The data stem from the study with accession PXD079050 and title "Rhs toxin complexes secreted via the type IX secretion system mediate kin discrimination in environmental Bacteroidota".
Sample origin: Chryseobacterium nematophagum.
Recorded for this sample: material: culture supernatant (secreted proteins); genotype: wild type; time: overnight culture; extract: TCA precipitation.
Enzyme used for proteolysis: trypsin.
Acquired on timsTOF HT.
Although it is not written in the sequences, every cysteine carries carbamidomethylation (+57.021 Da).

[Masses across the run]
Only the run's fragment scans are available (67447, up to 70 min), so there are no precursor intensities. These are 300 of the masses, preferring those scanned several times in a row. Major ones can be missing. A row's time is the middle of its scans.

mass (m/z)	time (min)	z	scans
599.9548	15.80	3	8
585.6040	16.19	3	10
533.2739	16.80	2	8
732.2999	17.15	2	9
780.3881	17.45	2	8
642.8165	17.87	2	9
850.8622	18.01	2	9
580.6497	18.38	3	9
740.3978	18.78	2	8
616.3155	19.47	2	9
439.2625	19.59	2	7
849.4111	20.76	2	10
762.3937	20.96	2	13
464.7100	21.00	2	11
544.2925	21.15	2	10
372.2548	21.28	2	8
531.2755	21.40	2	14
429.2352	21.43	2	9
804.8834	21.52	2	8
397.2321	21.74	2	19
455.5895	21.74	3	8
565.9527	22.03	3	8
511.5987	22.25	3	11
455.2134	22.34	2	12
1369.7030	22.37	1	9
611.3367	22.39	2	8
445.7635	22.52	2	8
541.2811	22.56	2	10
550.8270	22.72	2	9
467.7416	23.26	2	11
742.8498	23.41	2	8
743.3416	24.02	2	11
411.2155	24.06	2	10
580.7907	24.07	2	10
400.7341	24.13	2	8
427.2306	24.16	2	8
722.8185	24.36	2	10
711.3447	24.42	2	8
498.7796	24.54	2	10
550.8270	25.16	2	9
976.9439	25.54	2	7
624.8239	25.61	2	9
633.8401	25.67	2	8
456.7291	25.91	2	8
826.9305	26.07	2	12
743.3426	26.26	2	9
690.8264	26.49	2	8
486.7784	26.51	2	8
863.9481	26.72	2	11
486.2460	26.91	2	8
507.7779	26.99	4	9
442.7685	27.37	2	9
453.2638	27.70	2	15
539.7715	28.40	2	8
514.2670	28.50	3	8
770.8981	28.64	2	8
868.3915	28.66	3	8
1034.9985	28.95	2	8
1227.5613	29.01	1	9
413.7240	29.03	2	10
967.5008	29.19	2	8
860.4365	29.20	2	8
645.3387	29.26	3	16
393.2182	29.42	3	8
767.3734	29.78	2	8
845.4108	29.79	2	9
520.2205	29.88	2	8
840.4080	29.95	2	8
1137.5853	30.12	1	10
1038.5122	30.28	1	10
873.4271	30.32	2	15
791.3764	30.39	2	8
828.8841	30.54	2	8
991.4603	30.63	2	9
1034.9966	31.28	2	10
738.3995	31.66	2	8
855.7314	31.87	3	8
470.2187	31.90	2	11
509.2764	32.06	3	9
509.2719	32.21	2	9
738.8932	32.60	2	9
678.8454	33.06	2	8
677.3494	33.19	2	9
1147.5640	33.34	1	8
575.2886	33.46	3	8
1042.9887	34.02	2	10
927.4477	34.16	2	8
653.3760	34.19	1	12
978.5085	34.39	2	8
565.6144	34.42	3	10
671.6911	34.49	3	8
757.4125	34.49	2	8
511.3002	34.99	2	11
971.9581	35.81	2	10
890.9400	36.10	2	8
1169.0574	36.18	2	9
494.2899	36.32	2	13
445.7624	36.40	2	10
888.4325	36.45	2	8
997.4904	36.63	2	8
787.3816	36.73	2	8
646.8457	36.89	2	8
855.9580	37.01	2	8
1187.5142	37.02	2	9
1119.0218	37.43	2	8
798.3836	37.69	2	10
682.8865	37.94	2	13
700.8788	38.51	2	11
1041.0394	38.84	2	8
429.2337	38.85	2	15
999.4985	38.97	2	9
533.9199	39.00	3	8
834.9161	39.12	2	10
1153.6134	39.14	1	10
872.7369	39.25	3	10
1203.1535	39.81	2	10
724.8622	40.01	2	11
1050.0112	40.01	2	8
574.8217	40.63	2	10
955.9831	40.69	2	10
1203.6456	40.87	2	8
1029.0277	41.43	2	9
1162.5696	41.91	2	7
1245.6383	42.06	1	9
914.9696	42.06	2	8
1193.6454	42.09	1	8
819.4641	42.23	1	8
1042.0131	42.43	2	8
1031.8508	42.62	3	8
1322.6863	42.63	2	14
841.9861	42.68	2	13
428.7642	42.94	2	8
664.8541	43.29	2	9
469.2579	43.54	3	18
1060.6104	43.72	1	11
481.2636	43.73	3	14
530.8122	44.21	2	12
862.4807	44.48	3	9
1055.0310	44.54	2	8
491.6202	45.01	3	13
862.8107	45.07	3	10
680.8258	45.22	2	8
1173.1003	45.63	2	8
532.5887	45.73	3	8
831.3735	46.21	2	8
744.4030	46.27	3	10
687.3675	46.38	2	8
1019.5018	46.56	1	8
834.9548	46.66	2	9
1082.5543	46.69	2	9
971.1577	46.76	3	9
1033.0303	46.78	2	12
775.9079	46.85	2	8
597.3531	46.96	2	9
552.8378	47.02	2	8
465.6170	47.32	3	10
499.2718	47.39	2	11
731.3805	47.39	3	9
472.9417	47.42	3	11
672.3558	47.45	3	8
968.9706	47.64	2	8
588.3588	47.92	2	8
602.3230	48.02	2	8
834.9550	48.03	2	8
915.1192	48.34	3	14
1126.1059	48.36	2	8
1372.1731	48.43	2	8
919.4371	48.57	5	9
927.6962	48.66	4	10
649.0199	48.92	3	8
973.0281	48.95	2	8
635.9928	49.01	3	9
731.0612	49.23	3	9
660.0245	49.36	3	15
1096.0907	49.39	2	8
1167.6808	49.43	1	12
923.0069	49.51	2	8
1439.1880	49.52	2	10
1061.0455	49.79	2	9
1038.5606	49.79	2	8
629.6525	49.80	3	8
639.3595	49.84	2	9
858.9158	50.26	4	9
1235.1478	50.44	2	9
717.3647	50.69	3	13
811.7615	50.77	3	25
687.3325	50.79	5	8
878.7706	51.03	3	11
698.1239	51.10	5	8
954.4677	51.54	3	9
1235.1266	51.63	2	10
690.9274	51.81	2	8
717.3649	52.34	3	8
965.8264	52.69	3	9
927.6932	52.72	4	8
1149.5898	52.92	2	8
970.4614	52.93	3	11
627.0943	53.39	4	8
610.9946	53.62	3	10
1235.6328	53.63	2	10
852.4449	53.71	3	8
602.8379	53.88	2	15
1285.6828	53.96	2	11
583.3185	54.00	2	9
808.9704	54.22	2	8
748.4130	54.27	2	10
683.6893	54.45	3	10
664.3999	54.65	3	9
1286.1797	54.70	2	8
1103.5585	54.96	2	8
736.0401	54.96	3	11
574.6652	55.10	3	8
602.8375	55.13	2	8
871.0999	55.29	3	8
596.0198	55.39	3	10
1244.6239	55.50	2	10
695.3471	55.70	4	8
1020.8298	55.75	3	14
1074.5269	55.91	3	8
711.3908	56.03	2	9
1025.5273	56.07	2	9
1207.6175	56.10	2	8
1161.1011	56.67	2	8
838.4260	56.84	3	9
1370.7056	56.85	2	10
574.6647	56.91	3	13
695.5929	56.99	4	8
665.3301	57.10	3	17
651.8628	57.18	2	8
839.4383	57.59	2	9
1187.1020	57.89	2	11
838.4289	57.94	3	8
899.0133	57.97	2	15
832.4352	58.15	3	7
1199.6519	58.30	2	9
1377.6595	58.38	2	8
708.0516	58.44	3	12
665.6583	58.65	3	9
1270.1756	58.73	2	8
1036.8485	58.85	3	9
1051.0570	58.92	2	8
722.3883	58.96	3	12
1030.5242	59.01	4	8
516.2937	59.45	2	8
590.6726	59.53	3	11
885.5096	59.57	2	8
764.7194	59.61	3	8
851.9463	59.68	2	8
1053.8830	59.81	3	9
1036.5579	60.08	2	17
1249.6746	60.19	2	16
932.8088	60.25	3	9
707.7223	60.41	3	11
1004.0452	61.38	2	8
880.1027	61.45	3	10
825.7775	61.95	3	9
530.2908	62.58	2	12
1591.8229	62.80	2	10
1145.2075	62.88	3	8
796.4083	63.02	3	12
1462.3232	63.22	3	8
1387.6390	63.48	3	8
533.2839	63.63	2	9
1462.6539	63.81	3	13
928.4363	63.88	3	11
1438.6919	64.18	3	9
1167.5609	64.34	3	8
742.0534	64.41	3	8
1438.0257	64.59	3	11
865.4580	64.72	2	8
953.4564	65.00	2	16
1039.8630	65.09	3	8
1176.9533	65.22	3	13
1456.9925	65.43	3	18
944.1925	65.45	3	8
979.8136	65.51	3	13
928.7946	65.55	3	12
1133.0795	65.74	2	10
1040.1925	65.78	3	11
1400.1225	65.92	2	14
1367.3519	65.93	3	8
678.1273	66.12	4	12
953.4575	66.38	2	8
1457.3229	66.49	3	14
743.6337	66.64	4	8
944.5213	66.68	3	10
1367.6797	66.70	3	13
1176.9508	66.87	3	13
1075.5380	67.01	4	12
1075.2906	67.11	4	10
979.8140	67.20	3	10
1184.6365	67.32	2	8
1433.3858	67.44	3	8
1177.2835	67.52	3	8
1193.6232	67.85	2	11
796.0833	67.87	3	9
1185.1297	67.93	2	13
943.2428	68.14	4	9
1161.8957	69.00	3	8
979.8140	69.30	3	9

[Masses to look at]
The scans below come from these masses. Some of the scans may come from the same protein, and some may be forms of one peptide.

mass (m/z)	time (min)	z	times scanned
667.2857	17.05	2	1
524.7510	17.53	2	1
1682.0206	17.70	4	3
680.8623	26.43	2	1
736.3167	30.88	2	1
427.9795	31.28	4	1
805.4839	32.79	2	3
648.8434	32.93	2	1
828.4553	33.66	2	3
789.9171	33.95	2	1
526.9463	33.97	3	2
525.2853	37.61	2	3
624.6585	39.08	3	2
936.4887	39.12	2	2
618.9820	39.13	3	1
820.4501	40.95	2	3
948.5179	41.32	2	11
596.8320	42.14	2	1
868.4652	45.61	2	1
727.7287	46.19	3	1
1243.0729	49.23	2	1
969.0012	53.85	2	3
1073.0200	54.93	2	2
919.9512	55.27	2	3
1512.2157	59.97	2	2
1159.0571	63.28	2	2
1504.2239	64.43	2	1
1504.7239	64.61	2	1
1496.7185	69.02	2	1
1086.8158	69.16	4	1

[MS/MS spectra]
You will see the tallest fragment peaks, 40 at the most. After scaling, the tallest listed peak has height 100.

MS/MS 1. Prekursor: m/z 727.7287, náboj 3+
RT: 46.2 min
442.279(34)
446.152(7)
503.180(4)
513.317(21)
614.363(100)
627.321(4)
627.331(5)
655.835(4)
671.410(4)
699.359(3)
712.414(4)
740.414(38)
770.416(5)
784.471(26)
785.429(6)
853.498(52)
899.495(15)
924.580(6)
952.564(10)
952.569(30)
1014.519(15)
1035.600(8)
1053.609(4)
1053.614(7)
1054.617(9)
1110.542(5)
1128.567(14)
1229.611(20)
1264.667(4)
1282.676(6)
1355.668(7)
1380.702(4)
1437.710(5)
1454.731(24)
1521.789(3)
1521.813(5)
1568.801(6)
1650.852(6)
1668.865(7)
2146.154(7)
Suggested sequence: MERPLILVTNDDGITAPGIR (0.99)
Source protein: 5'-nucleotidase SurE (surE, A0A3M7LDH8)
Assignments: 442.279 (y4), 446.152 (internal TNDD), 513.317 (y5), 614.363 (y6), 627.331 (b5), 655.835 (y13-18^2+), 699.359 (b12^2+), 712.414 (a6), 740.414 (b6), 784.471 (y8), 853.498 (b7), 899.495 (y9), 952.564 (b8), 1014.519 (y10), 1035.600 (b9-18), 1053.614 (b9), 1054.617 (b9 13C), 1128.567 (y11), 1229.611 (y12), 1264.667 (b11-18), 1282.676 (b11), 1437.710 (b13-17), 1454.731 (b13), 1650.852 (b15-18), 1668.865 (b15)

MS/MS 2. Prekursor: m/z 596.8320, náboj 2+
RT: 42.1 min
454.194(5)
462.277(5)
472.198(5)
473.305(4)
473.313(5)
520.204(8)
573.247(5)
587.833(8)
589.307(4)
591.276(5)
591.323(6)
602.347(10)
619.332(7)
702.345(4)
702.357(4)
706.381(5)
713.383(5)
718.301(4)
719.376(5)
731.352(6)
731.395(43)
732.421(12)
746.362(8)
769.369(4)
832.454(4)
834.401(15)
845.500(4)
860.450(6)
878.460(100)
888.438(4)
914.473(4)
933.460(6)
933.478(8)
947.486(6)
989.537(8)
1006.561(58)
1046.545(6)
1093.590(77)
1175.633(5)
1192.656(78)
Suggested sequence: VSKFEENVLK (0.99)
Source protein: Damage-inducible protein DinB (D1632_11055, A0A3M7LDP9)
Assignments: 462.277 (b4), 473.305 (y4), 520.204 (internal FEEN), 587.833 (precursor-18^2+), 591.323 (b5), 602.347 (y5), 702.345 (b6-18), 713.383 (y6-18), 731.395 (y6), 834.401 (b7), 860.450 (y7-18), 878.460 (y7), 933.460 (b8), 989.537 (y8-17), 1006.561 (y8), 1046.545 (b9), 1093.590 (y9), 1192.656 (precursor)

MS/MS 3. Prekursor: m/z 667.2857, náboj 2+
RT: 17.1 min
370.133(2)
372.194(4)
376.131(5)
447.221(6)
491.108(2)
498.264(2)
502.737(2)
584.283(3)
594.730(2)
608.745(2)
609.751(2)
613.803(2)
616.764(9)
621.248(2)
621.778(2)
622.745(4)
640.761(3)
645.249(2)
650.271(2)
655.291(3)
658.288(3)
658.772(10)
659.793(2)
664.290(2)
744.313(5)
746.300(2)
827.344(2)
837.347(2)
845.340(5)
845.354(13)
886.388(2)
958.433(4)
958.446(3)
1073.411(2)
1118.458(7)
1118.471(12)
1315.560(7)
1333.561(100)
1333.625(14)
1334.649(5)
Suggested sequence: TNCITCHGEGGK (0.99)
Source protein: Cytochrome C (D1632_16880, A0A3M7L5I2)
Assignments: 372.194 (y4-18), 376.131 (b3), 447.221 (y5), 584.283 (y6), 616.764 (y11^2+), 658.288 (precursor-18^2+), 658.772 (precursor-17^2+), 744.313 (y7), 827.344 (y8-18), 845.354 (y8), 958.446 (y9), 1073.411 (b9), 1118.471 (y10), 1333.561 (precursor)

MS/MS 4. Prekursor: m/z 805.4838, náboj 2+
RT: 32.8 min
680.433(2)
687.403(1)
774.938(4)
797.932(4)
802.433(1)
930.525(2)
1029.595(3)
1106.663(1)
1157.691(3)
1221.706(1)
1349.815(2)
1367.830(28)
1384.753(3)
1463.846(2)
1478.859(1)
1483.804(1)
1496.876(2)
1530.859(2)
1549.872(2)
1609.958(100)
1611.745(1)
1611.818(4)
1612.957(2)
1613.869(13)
Suggested sequence: IEPIKVKDVIEAQK (0.99)
Source protein: Branched-chain-amino-acid aminotransferase (D1632_09780, A0A3M7LCS0)
Assignments: 680.433 (b6), 687.403 (y6), 802.433 (y7), 930.525 (y8), 1029.595 (y9), 1157.691 (y10), 1349.815 (y12-18), 1367.830 (y12), 1463.846 (b13), 1478.859 (y13-18), 1496.876 (y13), 1609.958 (precursor)

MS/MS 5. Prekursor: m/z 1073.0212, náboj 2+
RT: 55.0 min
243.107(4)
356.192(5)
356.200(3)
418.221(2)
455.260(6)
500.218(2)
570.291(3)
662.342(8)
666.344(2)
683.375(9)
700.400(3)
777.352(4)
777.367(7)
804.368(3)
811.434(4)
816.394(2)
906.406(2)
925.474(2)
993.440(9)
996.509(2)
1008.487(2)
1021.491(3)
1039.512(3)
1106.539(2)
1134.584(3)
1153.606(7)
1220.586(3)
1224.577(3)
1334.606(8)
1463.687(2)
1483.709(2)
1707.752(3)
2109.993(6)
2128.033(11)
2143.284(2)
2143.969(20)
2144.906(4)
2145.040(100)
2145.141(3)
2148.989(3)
Suggested sequence: NQLVDLQNNLSEDPFGWR (0.99)
Source protein: Branched-chain-amino-acid aminotransferase (D1632_09780, A0A3M7LCS0)
Assignments: 243.107 (b2), 356.192 (b3), 418.221 (y3), 455.260 (b4), 570.291 (b5), 662.342 (y5), 666.344 (b6-17), 683.375 (b6), 777.367 (y6), 811.434 (b7), 906.406 (y7), 925.474 (b8), 993.440 (y8), 1021.491 (b9-18), 1039.512 (b9), 1106.539 (y9), 1134.584 (b10-18), 1220.586 (y10), 1334.606 (y11), 1483.709 (b13), 2145.040 (precursor)

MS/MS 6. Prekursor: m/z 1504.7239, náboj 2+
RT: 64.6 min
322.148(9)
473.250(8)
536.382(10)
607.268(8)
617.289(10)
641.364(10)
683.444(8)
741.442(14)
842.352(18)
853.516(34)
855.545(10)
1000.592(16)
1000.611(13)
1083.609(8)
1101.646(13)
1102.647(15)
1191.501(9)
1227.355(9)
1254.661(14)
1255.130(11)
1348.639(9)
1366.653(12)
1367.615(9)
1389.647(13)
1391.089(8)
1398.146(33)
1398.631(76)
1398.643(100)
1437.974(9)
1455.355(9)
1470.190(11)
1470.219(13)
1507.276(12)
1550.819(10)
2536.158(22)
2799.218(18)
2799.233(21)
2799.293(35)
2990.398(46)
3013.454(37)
Suggested sequence: LVPYGPLLFTPAMM[+15.9949]GVNYGQ[+0.9840]ACFEGMK (0.35) or LVPYGPLLFTPAM[+15.9949]MGVNYGQ[+0.9840]ACFEGMK (0.30) or LVPYGPLLFTPAM[+15.9949]MGVNYGQACFEGMK at M+1 (0.15)
Source protein: Branched-chain-amino-acid aminotransferase (D1632_09780, A0A3M7LCS0), if the peptide is right
Assignments (first sequence): 842.352 (y7), 853.516 (b8), 1000.592 (b9), 1083.609 (b10-18), 1101.646 (b10), 1102.647 (b10 13C), 1191.501 (y10), 1389.647 (y25-18^2+), 1398.631 (y25^2+), 2536.158 (y23)

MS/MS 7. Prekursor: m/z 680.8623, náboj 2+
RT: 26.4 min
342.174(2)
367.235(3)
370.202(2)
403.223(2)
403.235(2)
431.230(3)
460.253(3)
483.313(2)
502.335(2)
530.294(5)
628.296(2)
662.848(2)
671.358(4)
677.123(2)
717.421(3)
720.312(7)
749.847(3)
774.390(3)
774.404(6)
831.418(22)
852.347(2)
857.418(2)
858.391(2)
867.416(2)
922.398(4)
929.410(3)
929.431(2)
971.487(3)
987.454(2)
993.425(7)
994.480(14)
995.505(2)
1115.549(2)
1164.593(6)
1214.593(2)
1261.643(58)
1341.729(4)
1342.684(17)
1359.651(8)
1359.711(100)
Suggested sequence: VPGLYGPTADDKK (0.99)
Source protein: Damage-inducible protein DinB (D1632_11055, A0A3M7LDP9)
Assignments: 367.235 (b4), 431.230 (internal PGLY), 530.294 (b5), 628.296 (internal PTADDK), 774.404 (y7), 831.418 (y8), 971.487 (b10), 994.480 (y9), 1164.593 (y11), 1214.593 (b12), 1261.643 (y12)

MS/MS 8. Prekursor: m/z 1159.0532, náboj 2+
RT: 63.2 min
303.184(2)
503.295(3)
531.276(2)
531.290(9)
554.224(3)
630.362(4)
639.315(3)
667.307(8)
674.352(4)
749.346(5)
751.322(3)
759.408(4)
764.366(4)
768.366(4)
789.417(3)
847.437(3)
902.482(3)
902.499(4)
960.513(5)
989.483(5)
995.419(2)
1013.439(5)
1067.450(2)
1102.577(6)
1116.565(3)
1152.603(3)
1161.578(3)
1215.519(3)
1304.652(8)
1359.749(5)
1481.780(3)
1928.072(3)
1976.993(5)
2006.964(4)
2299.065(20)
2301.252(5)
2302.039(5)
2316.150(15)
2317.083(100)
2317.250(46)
Suggested sequence: YFNELTNMAMLTEEVGEVAR (0.99)
Source protein: Pyrophosphatase (D1632_18050, A0A3M7L7M6)
Assignments: 531.290 (y5), 554.224 (b4), 630.362 (y6), 639.315 (a5), 667.307 (b5), 751.322 (b6-17), 759.408 (y7), 768.366 (b6), 989.483 (y9), 995.419 (b8-18), 1013.439 (b8), 1067.450 (b9-17), 1102.577 (y10), 1215.519 (b10), 1304.652 (y12), 2006.964 (y18), 2317.083 (precursor)

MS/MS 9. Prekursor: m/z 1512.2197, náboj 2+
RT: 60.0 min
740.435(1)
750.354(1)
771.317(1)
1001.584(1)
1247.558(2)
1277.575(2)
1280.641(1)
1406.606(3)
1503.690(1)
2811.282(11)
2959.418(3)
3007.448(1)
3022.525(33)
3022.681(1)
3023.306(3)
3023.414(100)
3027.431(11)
Suggested sequence: LVPYGPLLFTPAM[+15.9949]M[+15.9949]GVNYGQACFEGMK (0.55)
Source protein: Branched-chain-amino-acid aminotransferase (D1632_09780, A0A3M7LCS0), if the peptide is right
Assignments: 740.435 (b7), 771.317 (y6), 1247.558 (y22^2+), 1503.690 (precursor-17^2+), 2811.282 (y25), 3023.414 (precursor)

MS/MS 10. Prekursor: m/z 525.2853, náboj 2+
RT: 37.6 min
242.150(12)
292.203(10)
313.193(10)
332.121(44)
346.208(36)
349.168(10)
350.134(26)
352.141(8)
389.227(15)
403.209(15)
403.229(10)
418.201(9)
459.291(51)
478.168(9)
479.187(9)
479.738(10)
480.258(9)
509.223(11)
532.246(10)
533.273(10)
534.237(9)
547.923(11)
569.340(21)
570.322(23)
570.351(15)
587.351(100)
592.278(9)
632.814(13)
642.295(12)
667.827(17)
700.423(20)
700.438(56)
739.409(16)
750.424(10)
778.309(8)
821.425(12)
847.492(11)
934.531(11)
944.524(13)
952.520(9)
Suggested sequence: DSFIQLAQK (0.99)
Source protein: Branched-chain-amino-acid aminotransferase (D1632_09780, A0A3M7LCS0)
Assignments: 242.150 (internal IQ), 332.121 (b3-18), 346.208 (y3), 350.134 (b3), 459.291 (y4), 570.322 (y5-17), 587.351 (y5), 700.438 (y6), 847.492 (y7), 934.531 (y8)

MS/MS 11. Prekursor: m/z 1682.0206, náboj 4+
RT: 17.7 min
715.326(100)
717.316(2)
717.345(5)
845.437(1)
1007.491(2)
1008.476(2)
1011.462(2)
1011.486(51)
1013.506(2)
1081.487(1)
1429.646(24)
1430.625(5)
Suggested sequence: unknown

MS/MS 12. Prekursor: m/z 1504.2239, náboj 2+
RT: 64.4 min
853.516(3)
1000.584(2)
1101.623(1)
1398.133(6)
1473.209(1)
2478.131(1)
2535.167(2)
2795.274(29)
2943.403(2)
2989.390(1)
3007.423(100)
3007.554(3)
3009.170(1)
Suggested sequence: LVPYGPLLFTPAM[+15.9949]MGVNYGQACFEGMK (0.20) or LVPYGPLLFTPAMM[+15.9949]GVNYGQACFEGMK (0.20) or LVPYGPLLFTPAMMGVNYGQACFEGM[+15.9949]K (0.15)
Source protein: Branched-chain-amino-acid aminotransferase (D1632_09780, A0A3M7LCS0), if the peptide is right
Assignments (first sequence): 853.516 (b8), 1000.584 (b9), 1101.623 (b10), 1398.133 (y25^2+), 2478.131 (y22), 2535.167 (y23), 2795.274 (y25), 3007.423 (precursor)

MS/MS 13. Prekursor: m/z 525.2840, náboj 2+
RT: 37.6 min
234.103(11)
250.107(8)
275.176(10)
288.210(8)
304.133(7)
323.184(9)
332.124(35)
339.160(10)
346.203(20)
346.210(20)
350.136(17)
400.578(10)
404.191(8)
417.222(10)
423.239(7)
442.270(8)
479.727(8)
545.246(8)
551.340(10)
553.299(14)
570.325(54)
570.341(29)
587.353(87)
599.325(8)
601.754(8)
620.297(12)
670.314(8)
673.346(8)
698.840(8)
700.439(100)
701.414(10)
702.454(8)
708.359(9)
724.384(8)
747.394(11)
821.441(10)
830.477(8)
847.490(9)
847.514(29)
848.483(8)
The same precursor as scan 10 and at about the same time. Shared peaks include scan 10's b3, y3, y5 and y6.
Suggested sequence: DSFIQLAQK (0.99)
Source protein: Branched-chain-amino-acid aminotransferase (D1632_09780, A0A3M7LCS0)
Assignments: 275.176 (y2), 332.124 (b3-18), 346.210 (y3), 350.136 (b3), 442.270 (y4-17), 570.325 (y5-17), 587.353 (y5), 700.439 (y6), 830.477 (y7-17), 847.514 (y7)

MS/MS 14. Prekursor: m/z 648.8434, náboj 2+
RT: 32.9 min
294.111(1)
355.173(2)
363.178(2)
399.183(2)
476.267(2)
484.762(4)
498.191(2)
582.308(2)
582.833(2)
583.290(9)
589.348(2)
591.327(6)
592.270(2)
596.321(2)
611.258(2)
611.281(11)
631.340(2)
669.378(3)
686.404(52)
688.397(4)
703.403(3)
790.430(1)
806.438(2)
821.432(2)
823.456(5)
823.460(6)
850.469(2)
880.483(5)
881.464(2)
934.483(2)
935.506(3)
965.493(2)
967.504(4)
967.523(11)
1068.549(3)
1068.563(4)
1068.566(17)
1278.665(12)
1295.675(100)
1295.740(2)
Suggested sequence: DLTSGHPIIMGR (0.99)
Source protein: Dihydrofolate reductase (D1631_05045, A0A3M7TCQ6)
Assignments: 363.178 (y3), 399.183 (b4-18), 476.267 (y4), 589.348 (y5), 591.327 (y11^2+), 611.281 (b6), 669.378 (y6-17), 686.404 (y6), 806.438 (y7-17), 823.460 (y7), 880.483 (y8), 967.523 (y9), 1068.563 (y10)

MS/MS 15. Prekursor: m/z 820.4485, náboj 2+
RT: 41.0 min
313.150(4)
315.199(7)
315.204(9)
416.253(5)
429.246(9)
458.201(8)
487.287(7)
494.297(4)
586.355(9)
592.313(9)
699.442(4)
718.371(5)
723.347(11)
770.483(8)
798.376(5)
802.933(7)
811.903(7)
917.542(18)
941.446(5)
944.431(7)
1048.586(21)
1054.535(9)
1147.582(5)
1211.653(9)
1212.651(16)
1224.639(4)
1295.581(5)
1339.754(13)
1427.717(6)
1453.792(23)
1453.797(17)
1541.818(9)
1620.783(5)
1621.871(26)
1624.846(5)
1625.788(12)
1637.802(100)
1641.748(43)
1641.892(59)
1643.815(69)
Suggested sequence: VSNKYMFAIVATPAK (0.99)
Source protein: Branched-chain-amino-acid aminotransferase (D1632_09780, A0A3M7LCS0)
Assignments: 315.204 (y3), 416.253 (y4), 429.246 (b4), 487.287 (y5), 586.355 (y6), 592.313 (b5), 699.442 (y7), 723.347 (b6), 770.483 (y8), 917.542 (y9), 941.446 (b8), 1048.586 (y10), 1054.535 (b9), 1211.653 (y11), 1224.639 (b11), 1339.754 (y12), 1453.792 (y13)

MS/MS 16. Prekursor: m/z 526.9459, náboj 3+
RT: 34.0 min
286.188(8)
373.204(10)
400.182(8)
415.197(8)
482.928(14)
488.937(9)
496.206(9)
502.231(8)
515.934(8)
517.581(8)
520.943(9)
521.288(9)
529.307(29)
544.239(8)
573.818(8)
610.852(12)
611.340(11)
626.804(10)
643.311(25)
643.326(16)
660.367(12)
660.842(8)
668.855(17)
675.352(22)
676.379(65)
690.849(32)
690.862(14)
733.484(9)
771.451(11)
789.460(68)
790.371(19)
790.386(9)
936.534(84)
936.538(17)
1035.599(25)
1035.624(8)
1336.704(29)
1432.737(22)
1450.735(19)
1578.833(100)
Suggested sequence: DKDGQVFLFRPEK (0.99)
Source protein: Branched-chain-amino-acid aminotransferase (D1632_09780, A0A3M7LCS0)
Assignments: 373.204 (y3), 400.182 (internal DGQV), 520.943 (precursor-18^3+), 529.307 (y4), 544.239 (b5), 573.818 (y9-17^2+), 610.852 (y10^2+), 643.311 (b6), 643.326 (b11-18^2+), 676.379 (y5), 771.451 (y6-18), 789.460 (y6), 790.371 (b7), 936.534 (y7), 1035.599 (y8), 1432.737 (b12), 1578.833 (precursor)

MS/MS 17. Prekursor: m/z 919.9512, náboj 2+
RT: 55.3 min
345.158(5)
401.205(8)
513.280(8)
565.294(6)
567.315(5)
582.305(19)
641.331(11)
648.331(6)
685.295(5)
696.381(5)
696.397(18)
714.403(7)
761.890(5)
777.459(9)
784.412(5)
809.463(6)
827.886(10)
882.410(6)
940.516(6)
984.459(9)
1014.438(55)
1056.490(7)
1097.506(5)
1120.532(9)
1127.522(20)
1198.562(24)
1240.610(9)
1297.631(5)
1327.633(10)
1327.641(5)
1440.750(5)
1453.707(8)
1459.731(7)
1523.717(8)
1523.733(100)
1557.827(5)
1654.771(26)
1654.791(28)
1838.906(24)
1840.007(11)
Suggested sequence: LAMPEVTEEM[+15.9949]FLDGLK (0.90)
Source protein: Branched-chain-amino-acid aminotransferase (D1632_09780, A0A3M7LCS0)
Assignments: 641.331 (b6), 827.886 (y14^2+), 1097.506 (y9), 1198.562 (y10), 1297.631 (y11), 1459.731 (y13-64), 1523.733 (y13), 1654.771 (y14)

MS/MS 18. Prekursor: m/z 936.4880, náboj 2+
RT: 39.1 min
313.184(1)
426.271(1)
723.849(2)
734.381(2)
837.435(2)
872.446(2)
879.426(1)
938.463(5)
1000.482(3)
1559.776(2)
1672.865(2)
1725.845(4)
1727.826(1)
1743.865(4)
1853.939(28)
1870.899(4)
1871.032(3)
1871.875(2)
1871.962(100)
Suggested sequence: QALLGEFLHESENTRK (0.90)
Source protein: Damage-inducible protein DinB (D1632_11055, A0A3M7LDP9)
Assignments: 313.184 (b3), 426.271 (b4), 723.849 (y12^2+), 734.381 (y6), 872.446 (y15^2+), 1000.482 (y8), 1559.776 (y13), 1672.865 (y14), 1725.845 (b15), 1871.962 (precursor)

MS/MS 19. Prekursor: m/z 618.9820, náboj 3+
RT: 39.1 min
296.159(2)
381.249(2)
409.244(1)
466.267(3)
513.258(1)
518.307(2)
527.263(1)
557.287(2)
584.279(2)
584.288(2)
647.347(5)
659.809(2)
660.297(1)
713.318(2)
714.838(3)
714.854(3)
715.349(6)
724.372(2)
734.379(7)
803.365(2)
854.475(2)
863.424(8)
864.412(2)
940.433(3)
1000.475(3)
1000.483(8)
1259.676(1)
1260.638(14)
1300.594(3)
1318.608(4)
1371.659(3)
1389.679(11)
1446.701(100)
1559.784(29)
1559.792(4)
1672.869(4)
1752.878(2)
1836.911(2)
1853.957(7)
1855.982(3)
Against scan 18, the neutral mass is about 17.04 Da lighter. The peaks in common include that scan's y6, y8, y13 and y14. Shifted by that mass: scan 18's b4 to 409.244.
Suggested sequence: [-17.0265]-QALLGEFLHESENTRK (0.99)
Source protein: Damage-inducible protein DinB (D1632_11055, A0A3M7LDP9)
Assignments: 296.159 (b3), 381.249 (a4), 409.244 (b4), 466.267 (b5), 518.307 (y4), 527.263 (internal EFLH), 557.287 (y9^2+), 647.347 (y5), 714.854 (y12-18^2+), 724.372 (b7-18), 734.379 (y6), 863.424 (y7), 1000.483 (y8), 1260.638 (y10), 1371.659 (y11-18), 1389.679 (y11), 1446.701 (y12), 1559.784 (y13), 1672.869 (y14)

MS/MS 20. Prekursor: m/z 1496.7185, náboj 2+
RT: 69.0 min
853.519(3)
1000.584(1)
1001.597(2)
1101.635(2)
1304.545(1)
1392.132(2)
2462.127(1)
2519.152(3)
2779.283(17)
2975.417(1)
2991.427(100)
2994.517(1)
Suggested sequence: LVPYGPLLFTPAMMGVNYGQACFEGMK at M+1 (0.90)
Source protein: Branched-chain-amino-acid aminotransferase (D1632_09780, A0A3M7LCS0)
Assignments: 853.519 (b8), 1000.584 (b9), 1101.635 (b10), 1304.545 (y11), 2462.127 (y22), 2519.152 (y23), 2779.283 (y25), 2991.427 (precursor)

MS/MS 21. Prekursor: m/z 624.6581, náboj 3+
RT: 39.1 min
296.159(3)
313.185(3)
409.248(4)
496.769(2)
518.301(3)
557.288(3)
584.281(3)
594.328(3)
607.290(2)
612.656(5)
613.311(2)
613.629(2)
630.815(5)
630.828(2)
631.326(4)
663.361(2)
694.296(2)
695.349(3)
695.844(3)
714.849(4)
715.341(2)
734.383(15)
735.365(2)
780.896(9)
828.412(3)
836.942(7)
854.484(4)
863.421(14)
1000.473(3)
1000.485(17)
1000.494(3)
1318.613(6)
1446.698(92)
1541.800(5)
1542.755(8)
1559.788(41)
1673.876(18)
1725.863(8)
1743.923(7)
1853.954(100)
The same neutral mass as scan 18, in a different charge state and at about the same time. The peaks in common include that scan's b3, b15, y6, y8 and y13.
Suggested sequence: QALLGEFLHESENTRK (0.99)
Source protein: Damage-inducible protein DinB (D1632_11055, A0A3M7LDP9)
Assignments: 296.159 (b3-17), 313.185 (b3), 409.248 (b4-17), 496.769 (b9-17^2+), 518.301 (y4), 557.288 (y9^2+), 594.328 (b6-18), 613.311 (b11^2+), 630.815 (y10^2+), 695.349 (y11^2+), 714.849 (y12-18^2+), 715.341 (y12-17^2+), 734.383 (y6), 828.412 (y14-17^2+), 836.942 (y14^2+), 854.484 (b8-18), 863.421 (y7), 1000.485 (y8), 1446.698 (y12), 1541.800 (y13-18), 1542.755 (y13-17), 1559.788 (y13), 1725.863 (b15), 1743.923 (y15)

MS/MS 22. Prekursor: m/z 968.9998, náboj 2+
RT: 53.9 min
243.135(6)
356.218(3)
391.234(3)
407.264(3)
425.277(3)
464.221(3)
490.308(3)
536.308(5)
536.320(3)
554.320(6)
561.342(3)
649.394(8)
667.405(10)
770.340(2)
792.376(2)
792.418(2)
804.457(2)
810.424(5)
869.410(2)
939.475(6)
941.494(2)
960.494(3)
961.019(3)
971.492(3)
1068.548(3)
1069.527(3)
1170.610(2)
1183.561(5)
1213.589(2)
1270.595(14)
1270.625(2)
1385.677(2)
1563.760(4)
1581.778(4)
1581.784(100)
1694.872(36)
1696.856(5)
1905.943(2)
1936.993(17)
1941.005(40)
Suggested sequence: LELPTISDQESYAVMLK (0.99)
Source protein: Branched-chain-amino-acid aminotransferase (D1632_09780, A0A3M7LCS0)
Assignments: 243.135 (b2), 356.218 (b3), 391.234 (y3), 425.277 (internal LPTI), 490.308 (y4), 536.308 (b5-18), 554.320 (b5), 561.342 (y5), 649.394 (b6-18), 667.405 (b6), 960.494 (precursor-17^2+), 1068.548 (y9), 1183.561 (y10), 1213.589 (b11), 1270.595 (y11), 1563.760 (y14-18), 1581.784 (y14), 1694.872 (y15), 1936.993 (precursor)

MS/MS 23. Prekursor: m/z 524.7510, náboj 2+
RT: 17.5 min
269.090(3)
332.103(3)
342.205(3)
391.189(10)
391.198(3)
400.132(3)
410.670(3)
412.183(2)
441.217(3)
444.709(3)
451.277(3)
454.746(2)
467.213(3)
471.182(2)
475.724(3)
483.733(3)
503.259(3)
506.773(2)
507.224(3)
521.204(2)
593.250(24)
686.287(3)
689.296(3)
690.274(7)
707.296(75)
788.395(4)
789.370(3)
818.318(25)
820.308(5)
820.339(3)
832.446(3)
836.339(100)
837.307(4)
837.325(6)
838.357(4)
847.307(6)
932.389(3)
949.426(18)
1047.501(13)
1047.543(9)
Suggested sequence: VLENSDESR (0.99)
Source protein: Damage-inducible protein DinB (D1632_11055, A0A3M7LDP9)
Assignments: 342.205 (b3), 391.198 (y3), 593.250 (y5), 689.296 (y6-18), 690.274 (y6-17), 707.296 (y6), 818.318 (y7-18), 836.339 (y7), 932.389 (y8-17), 949.426 (y8)

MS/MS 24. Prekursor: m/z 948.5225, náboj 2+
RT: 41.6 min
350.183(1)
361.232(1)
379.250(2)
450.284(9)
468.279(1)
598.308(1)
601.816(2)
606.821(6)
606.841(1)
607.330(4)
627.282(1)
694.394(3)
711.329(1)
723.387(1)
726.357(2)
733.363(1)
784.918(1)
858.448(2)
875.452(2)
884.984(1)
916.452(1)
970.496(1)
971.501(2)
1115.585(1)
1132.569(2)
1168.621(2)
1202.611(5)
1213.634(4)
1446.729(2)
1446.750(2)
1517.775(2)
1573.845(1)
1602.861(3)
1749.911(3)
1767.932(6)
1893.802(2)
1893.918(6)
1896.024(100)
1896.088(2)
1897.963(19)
Suggested sequence: KHLAPFPPSSPCVALFK (0.90)
Source protein: BrxA/BrxB family bacilliredoxin (D1632_01705, A0A3M7LGQ2)
Assignments: 361.232 (b3-18), 379.250 (b3), 450.284 (b4), 601.816 (y11^2+), 694.394 (b6), 875.452 (b16^2+), 1202.611 (y11), 1446.750 (y13), 1517.775 (y14), 1602.861 (b15), 1749.911 (b16), 1767.932 (y16), 1896.024 (precursor)

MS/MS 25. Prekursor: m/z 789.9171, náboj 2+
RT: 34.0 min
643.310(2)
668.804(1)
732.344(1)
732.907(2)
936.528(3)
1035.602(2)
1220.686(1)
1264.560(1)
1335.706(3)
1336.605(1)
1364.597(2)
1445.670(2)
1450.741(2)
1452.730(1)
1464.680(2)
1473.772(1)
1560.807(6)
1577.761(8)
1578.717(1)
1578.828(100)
The same neutral mass as scan 16, at another charge and at about the same time. Recurring here: that scan's b6, y7 and y8.
Suggested sequence: DKDGQVFLFRPEK (0.90)
Source protein: Branched-chain-amino-acid aminotransferase (D1632_09780, A0A3M7LCS0)
Assignments: 643.310 (b6), 936.528 (y7), 1035.602 (y8), 1220.686 (y10), 1335.706 (y11), 1578.828 (precursor)

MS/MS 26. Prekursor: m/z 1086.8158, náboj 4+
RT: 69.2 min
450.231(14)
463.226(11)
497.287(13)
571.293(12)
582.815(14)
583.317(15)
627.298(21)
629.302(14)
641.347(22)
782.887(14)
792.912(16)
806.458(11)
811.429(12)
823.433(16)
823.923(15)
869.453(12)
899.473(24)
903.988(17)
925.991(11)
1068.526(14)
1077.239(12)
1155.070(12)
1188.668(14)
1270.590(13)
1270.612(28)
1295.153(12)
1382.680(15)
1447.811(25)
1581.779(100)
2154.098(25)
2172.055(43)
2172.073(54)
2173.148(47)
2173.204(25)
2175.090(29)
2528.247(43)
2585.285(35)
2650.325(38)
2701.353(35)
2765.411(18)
Suggested sequence: EVWGVGTAVVTTVFQALGYNGEKLELPTISDQESYAVMLK at M+1 (0.50) or EVWGVGTAVVTTVFQALGYN[+0.9840]GEKLELPTISDQESYAVMLK (0.10)
Source protein: Branched-chain-amino-acid aminotransferase (D1632_09780, A0A3M7LCS0), if the peptide is right
Assignments (first sequence): 571.293 (b5), 627.298 (y11-17^2+), 782.887 (y14-17^2+), 811.429 (y7), 899.473 (b9), 1068.526 (y9), 1270.590 (y11), 1581.779 (y14), 2528.247 (y22), 2585.285 (y23)

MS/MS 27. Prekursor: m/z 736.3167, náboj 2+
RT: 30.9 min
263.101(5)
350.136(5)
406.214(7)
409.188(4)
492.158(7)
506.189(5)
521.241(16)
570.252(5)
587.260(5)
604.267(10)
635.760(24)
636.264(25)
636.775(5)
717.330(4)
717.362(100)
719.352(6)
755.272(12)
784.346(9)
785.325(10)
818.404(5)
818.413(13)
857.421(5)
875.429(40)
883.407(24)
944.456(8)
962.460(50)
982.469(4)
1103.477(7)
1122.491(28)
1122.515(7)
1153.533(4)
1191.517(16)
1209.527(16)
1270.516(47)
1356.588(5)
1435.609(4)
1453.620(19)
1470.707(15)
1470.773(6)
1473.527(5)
Suggested sequence: DFSCSGTPVDCVK (0.99)
Source protein: 5'-nucleotidase SurE (surE, A0A3M7LDH8)
Assignments: 263.101 (b2), 350.136 (b3), 406.214 (y3), 492.158 (b4-18), 521.241 (y4), 717.362 (y6), 755.272 (b7), 818.404 (y7), 857.421 (y8-18), 875.429 (y8), 944.456 (y9-18), 962.460 (y9), 1122.491 (y10), 1191.517 (y11-18), 1209.527 (y11), 1356.588 (y12)

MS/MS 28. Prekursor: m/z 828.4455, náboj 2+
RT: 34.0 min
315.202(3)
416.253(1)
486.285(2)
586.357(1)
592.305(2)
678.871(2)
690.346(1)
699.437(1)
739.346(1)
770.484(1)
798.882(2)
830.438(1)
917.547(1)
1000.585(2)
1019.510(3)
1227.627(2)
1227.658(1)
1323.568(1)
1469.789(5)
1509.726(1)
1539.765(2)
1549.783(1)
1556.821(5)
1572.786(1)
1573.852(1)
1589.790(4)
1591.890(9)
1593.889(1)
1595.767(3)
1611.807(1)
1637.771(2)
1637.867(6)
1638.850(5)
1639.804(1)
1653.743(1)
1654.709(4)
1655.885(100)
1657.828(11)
Against scan 15, this peptide measures about 15.99 Da heavier. Shared peaks include scan 15's b5, y3, y4, y6, y7, y8 and y9. Shifted by that mass: that scan's b6 to 739.346, y11 to 1227.658, y13 to 1469.789.
Suggested sequence: VSNKYM[+15.9949]FAIVATPAK (0.90)
Source protein: Branched-chain-amino-acid aminotransferase (D1632_09780, A0A3M7LCS0)
Assignments: 315.202 (y3), 416.253 (y4), 586.357 (y6), 592.305 (b5), 699.437 (y7), 739.346 (b6), 770.484 (y8), 917.547 (y9), 1000.585 (y10-64), 1227.658 (y11), 1469.789 (y13), 1539.765 (y14-17), 1556.821 (y14), 1655.885 (precursor)

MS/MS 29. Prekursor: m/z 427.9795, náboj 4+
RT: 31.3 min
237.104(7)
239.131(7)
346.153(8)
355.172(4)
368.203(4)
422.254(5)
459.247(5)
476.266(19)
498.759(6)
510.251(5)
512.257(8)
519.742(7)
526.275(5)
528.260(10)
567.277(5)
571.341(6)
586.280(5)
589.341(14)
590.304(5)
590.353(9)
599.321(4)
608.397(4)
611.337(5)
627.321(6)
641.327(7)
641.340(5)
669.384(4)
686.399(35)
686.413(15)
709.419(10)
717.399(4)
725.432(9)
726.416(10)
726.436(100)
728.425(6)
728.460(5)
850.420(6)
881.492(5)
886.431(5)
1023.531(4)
Relative to scan 14, the neutral mass is about 412.22 Da heavier. Shared peaks include that scan's y4, y5 and y6.
Suggested sequence: HFKDLTSGHPIIMGR (0.90)
Source protein: Dihydrofolate reductase (D1631_05045, A0A3M7TCQ6)
Assignments: 346.153 (y3-17), 459.247 (y4-17), 476.266 (y4), 510.251 (b4-18), 512.257 (b9^2+), 526.275 (y10-17^2+), 528.260 (b4), 589.341 (y5), 641.340 (b5), 669.384 (y6-17), 686.399 (y6), 886.431 (b8)

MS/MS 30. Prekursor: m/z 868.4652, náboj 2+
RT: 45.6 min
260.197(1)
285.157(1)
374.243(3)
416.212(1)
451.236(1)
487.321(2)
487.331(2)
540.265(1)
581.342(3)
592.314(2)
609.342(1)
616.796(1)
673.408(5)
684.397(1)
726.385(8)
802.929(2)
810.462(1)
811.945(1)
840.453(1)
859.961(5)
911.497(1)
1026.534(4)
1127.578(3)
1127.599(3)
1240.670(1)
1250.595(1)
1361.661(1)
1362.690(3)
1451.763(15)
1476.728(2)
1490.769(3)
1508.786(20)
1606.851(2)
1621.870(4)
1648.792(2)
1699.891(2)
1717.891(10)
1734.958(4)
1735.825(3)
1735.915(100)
Suggested sequence: GGIGPNLTDTHWINIK (0.99)
Source protein: Cytochrome C (D1632_16880, A0A3M7L5I2)
Assignments: 260.197 (y2), 285.157 (b4), 374.243 (y3), 487.321 (y4), 581.342 (a7), 592.314 (b7-17), 609.342 (b7), 616.796 (b12-17^2+), 673.408 (y5), 726.385 (y12^2+), 802.929 (y14-17^2+), 810.462 (y6), 859.961 (precursor-17^2+), 911.497 (y7), 1026.534 (y8), 1127.578 (y9), 1240.670 (y10), 1362.690 (b13), 1451.763 (y12), 1476.728 (b14), 1490.769 (y13-18), 1508.786 (y13), 1621.870 (y14), 1735.915 (precursor)

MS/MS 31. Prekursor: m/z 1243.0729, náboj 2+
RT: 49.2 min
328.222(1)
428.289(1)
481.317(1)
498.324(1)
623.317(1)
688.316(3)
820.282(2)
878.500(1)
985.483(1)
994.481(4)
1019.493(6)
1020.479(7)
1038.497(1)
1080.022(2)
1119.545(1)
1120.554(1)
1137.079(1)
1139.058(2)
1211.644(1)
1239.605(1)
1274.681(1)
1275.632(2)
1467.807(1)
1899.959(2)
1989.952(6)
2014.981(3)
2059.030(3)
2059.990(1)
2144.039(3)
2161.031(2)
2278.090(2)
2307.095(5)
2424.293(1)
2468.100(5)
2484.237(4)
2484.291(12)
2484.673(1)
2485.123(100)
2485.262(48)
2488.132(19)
Suggested sequence: HHIEGNPAGAIAANLQAAYDEYC (0.90)
Source protein: BrxA/BrxB family bacilliredoxin (D1632_01705, A0A3M7LGQ2)
Assignments: 688.316 (b6), 820.282 (y6), 1239.605 (b13), 1899.959 (b19), 2014.981 (b20), 2144.039 (b21), 2307.095 (b22), 2485.123 (precursor)

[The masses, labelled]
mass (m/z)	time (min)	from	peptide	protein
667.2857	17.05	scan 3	TNCITCHGEGGK	Cytochrome C (A0A3M7L5I2)
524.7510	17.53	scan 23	VLENSDESR	Damage-inducible protein DinB (A0A3M7LDP9)
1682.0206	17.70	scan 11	unassigned	-
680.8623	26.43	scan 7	VPGLYGPTADDKK	Damage-inducible protein DinB (A0A3M7LDP9)
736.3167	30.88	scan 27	DFSCSGTPVDCVK	surE
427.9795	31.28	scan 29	HFKDLTSGHPIIMGR	Dihydrofolate reductase (A0A3M7TCQ6)
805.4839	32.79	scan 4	IEPIKVKDVIEAQK	Branched-chain-amino-acid aminotransferase (A0A3M7LCS0)
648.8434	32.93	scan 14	DLTSGHPIIMGR	Dihydrofolate reductase (A0A3M7TCQ6)
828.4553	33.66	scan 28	VSNKYM[+15.9949]FAIVATPAK	Branched-chain-amino-acid aminotransferase (A0A3M7LCS0)
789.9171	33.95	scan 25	DKDGQVFLFRPEK	Branched-chain-amino-acid aminotransferase (A0A3M7LCS0)
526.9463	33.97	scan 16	DKDGQVFLFRPEK	Branched-chain-amino-acid aminotransferase (A0A3M7LCS0)
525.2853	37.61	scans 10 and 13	DSFIQLAQK	Branched-chain-amino-acid aminotransferase (A0A3M7LCS0)
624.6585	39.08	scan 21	QALLGEFLHESENTRK	Damage-inducible protein DinB (A0A3M7LDP9)
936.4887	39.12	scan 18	QALLGEFLHESENTRK	Damage-inducible protein DinB (A0A3M7LDP9)
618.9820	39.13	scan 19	[-17.0265]-QALLGEFLHESENTRK	Damage-inducible protein DinB (A0A3M7LDP9)
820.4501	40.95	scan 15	VSNKYMFAIVATPAK	Branched-chain-amino-acid aminotransferase (A0A3M7LCS0)
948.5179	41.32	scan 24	KHLAPFPPSSPCVALFK	BrxA/BrxB family bacilliredoxin (A0A3M7LGQ2)
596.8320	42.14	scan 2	VSKFEENVLK	Damage-inducible protein DinB (A0A3M7LDP9)
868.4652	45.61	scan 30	GGIGPNLTDTHWINIK	Cytochrome C (A0A3M7L5I2)
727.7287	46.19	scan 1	MERPLILVTNDDGITAPGIR	surE
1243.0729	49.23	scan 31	HHIEGNPAGAIAANLQAAYDEYC	BrxA/BrxB family bacilliredoxin (A0A3M7LGQ2)
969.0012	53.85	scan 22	LELPTISDQESYAVMLK	Branched-chain-amino-acid aminotransferase (A0A3M7LCS0)
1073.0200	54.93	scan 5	NQLVDLQNNLSEDPFGWR	Branched-chain-amino-acid aminotransferase (A0A3M7LCS0)
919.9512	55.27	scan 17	LAMPEVTEEM[+15.9949]FLDGLK	Branched-chain-amino-acid aminotransferase (A0A3M7LCS0)
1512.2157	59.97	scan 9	LVPYGPLLFTPAM[+15.9949]M[+15.9949]GVNYGQACFEGMK (uncertain)	Branched-chain-amino-acid aminotransferase (A0A3M7LCS0), if the peptide is right
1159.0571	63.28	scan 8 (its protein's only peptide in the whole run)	YFNELTNMAMLTEEVGEVAR	Pyrophosphatase (A0A3M7L7M6) (rests on one peptide)
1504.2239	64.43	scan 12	LVPYGPLLFTPAM[+15.9949]MGVNYGQACFEGMK (only a guess)	Branched-chain-amino-acid aminotransferase (A0A3M7LCS0), if the peptide is right
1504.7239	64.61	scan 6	LVPYGPLLFTPAMM[+15.9949]GVNYGQ[+0.9840]ACFEGMK (only a guess)	Branched-chain-amino-acid aminotransferase (A0A3M7LCS0), if the peptide is right
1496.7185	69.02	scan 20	LVPYGPLLFTPAMMGVNYGQACFEGMK at M+1	Branched-chain-amino-acid aminotransferase (A0A3M7LCS0)
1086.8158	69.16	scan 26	EVWGVGTAVVTTVFQALGYNGEKLELPTISDQESYAVMLK at M+1 (only a guess)	Branched-chain-amino-acid aminotransferase (A0A3M7LCS0), if the peptide is right

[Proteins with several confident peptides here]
- Scans 1 and 27: 2 peptides of 5'-nucleotidase SurE (surE, A0A3M7LDH8). These scans cover residues 1-20 and 67-79 of its 256 residues.
- Scans 2, 7, 18, 19, 21 and 23: 4 peptides of Damage-inducible protein DinB (D1632_11055, A0A3M7LDP9). These scans cover residues 4-19, 82-91, 95-103 and 153-165 of its 165 residues.
- Scans 3 and 30: 2 peptides of Cytochrome C (D1632_16880, A0A3M7L5I2). These scans cover residues 194-221 of its 295 residues.
- Scans 4, 5, 10, 13, 15, 16, 17, 20, 22, 25 and 28: 8 peptides of Branched-chain-amino-acid aminotransferase (D1632_09780, A0A3M7LCS0). These scans cover residues 44-70, 74-86, 98-113, 148-162, 255-263, 270-283 and 312-346 of its 357 residues. Scans 6, 9, 12 and 26 may belong here too.
- Scans 14 and 29: 2 peptides of Dihydrofolate reductase (D1631_05045, A0A3M7TCQ6). These scans cover residues 30-44 of its 164 residues.
- Scans 24 and 31: 2 peptides of BrxA/BrxB family bacilliredoxin (D1632_01705, A0A3M7LGQ2). These scans cover residues 87-103 and 114-136 of its 136 residues.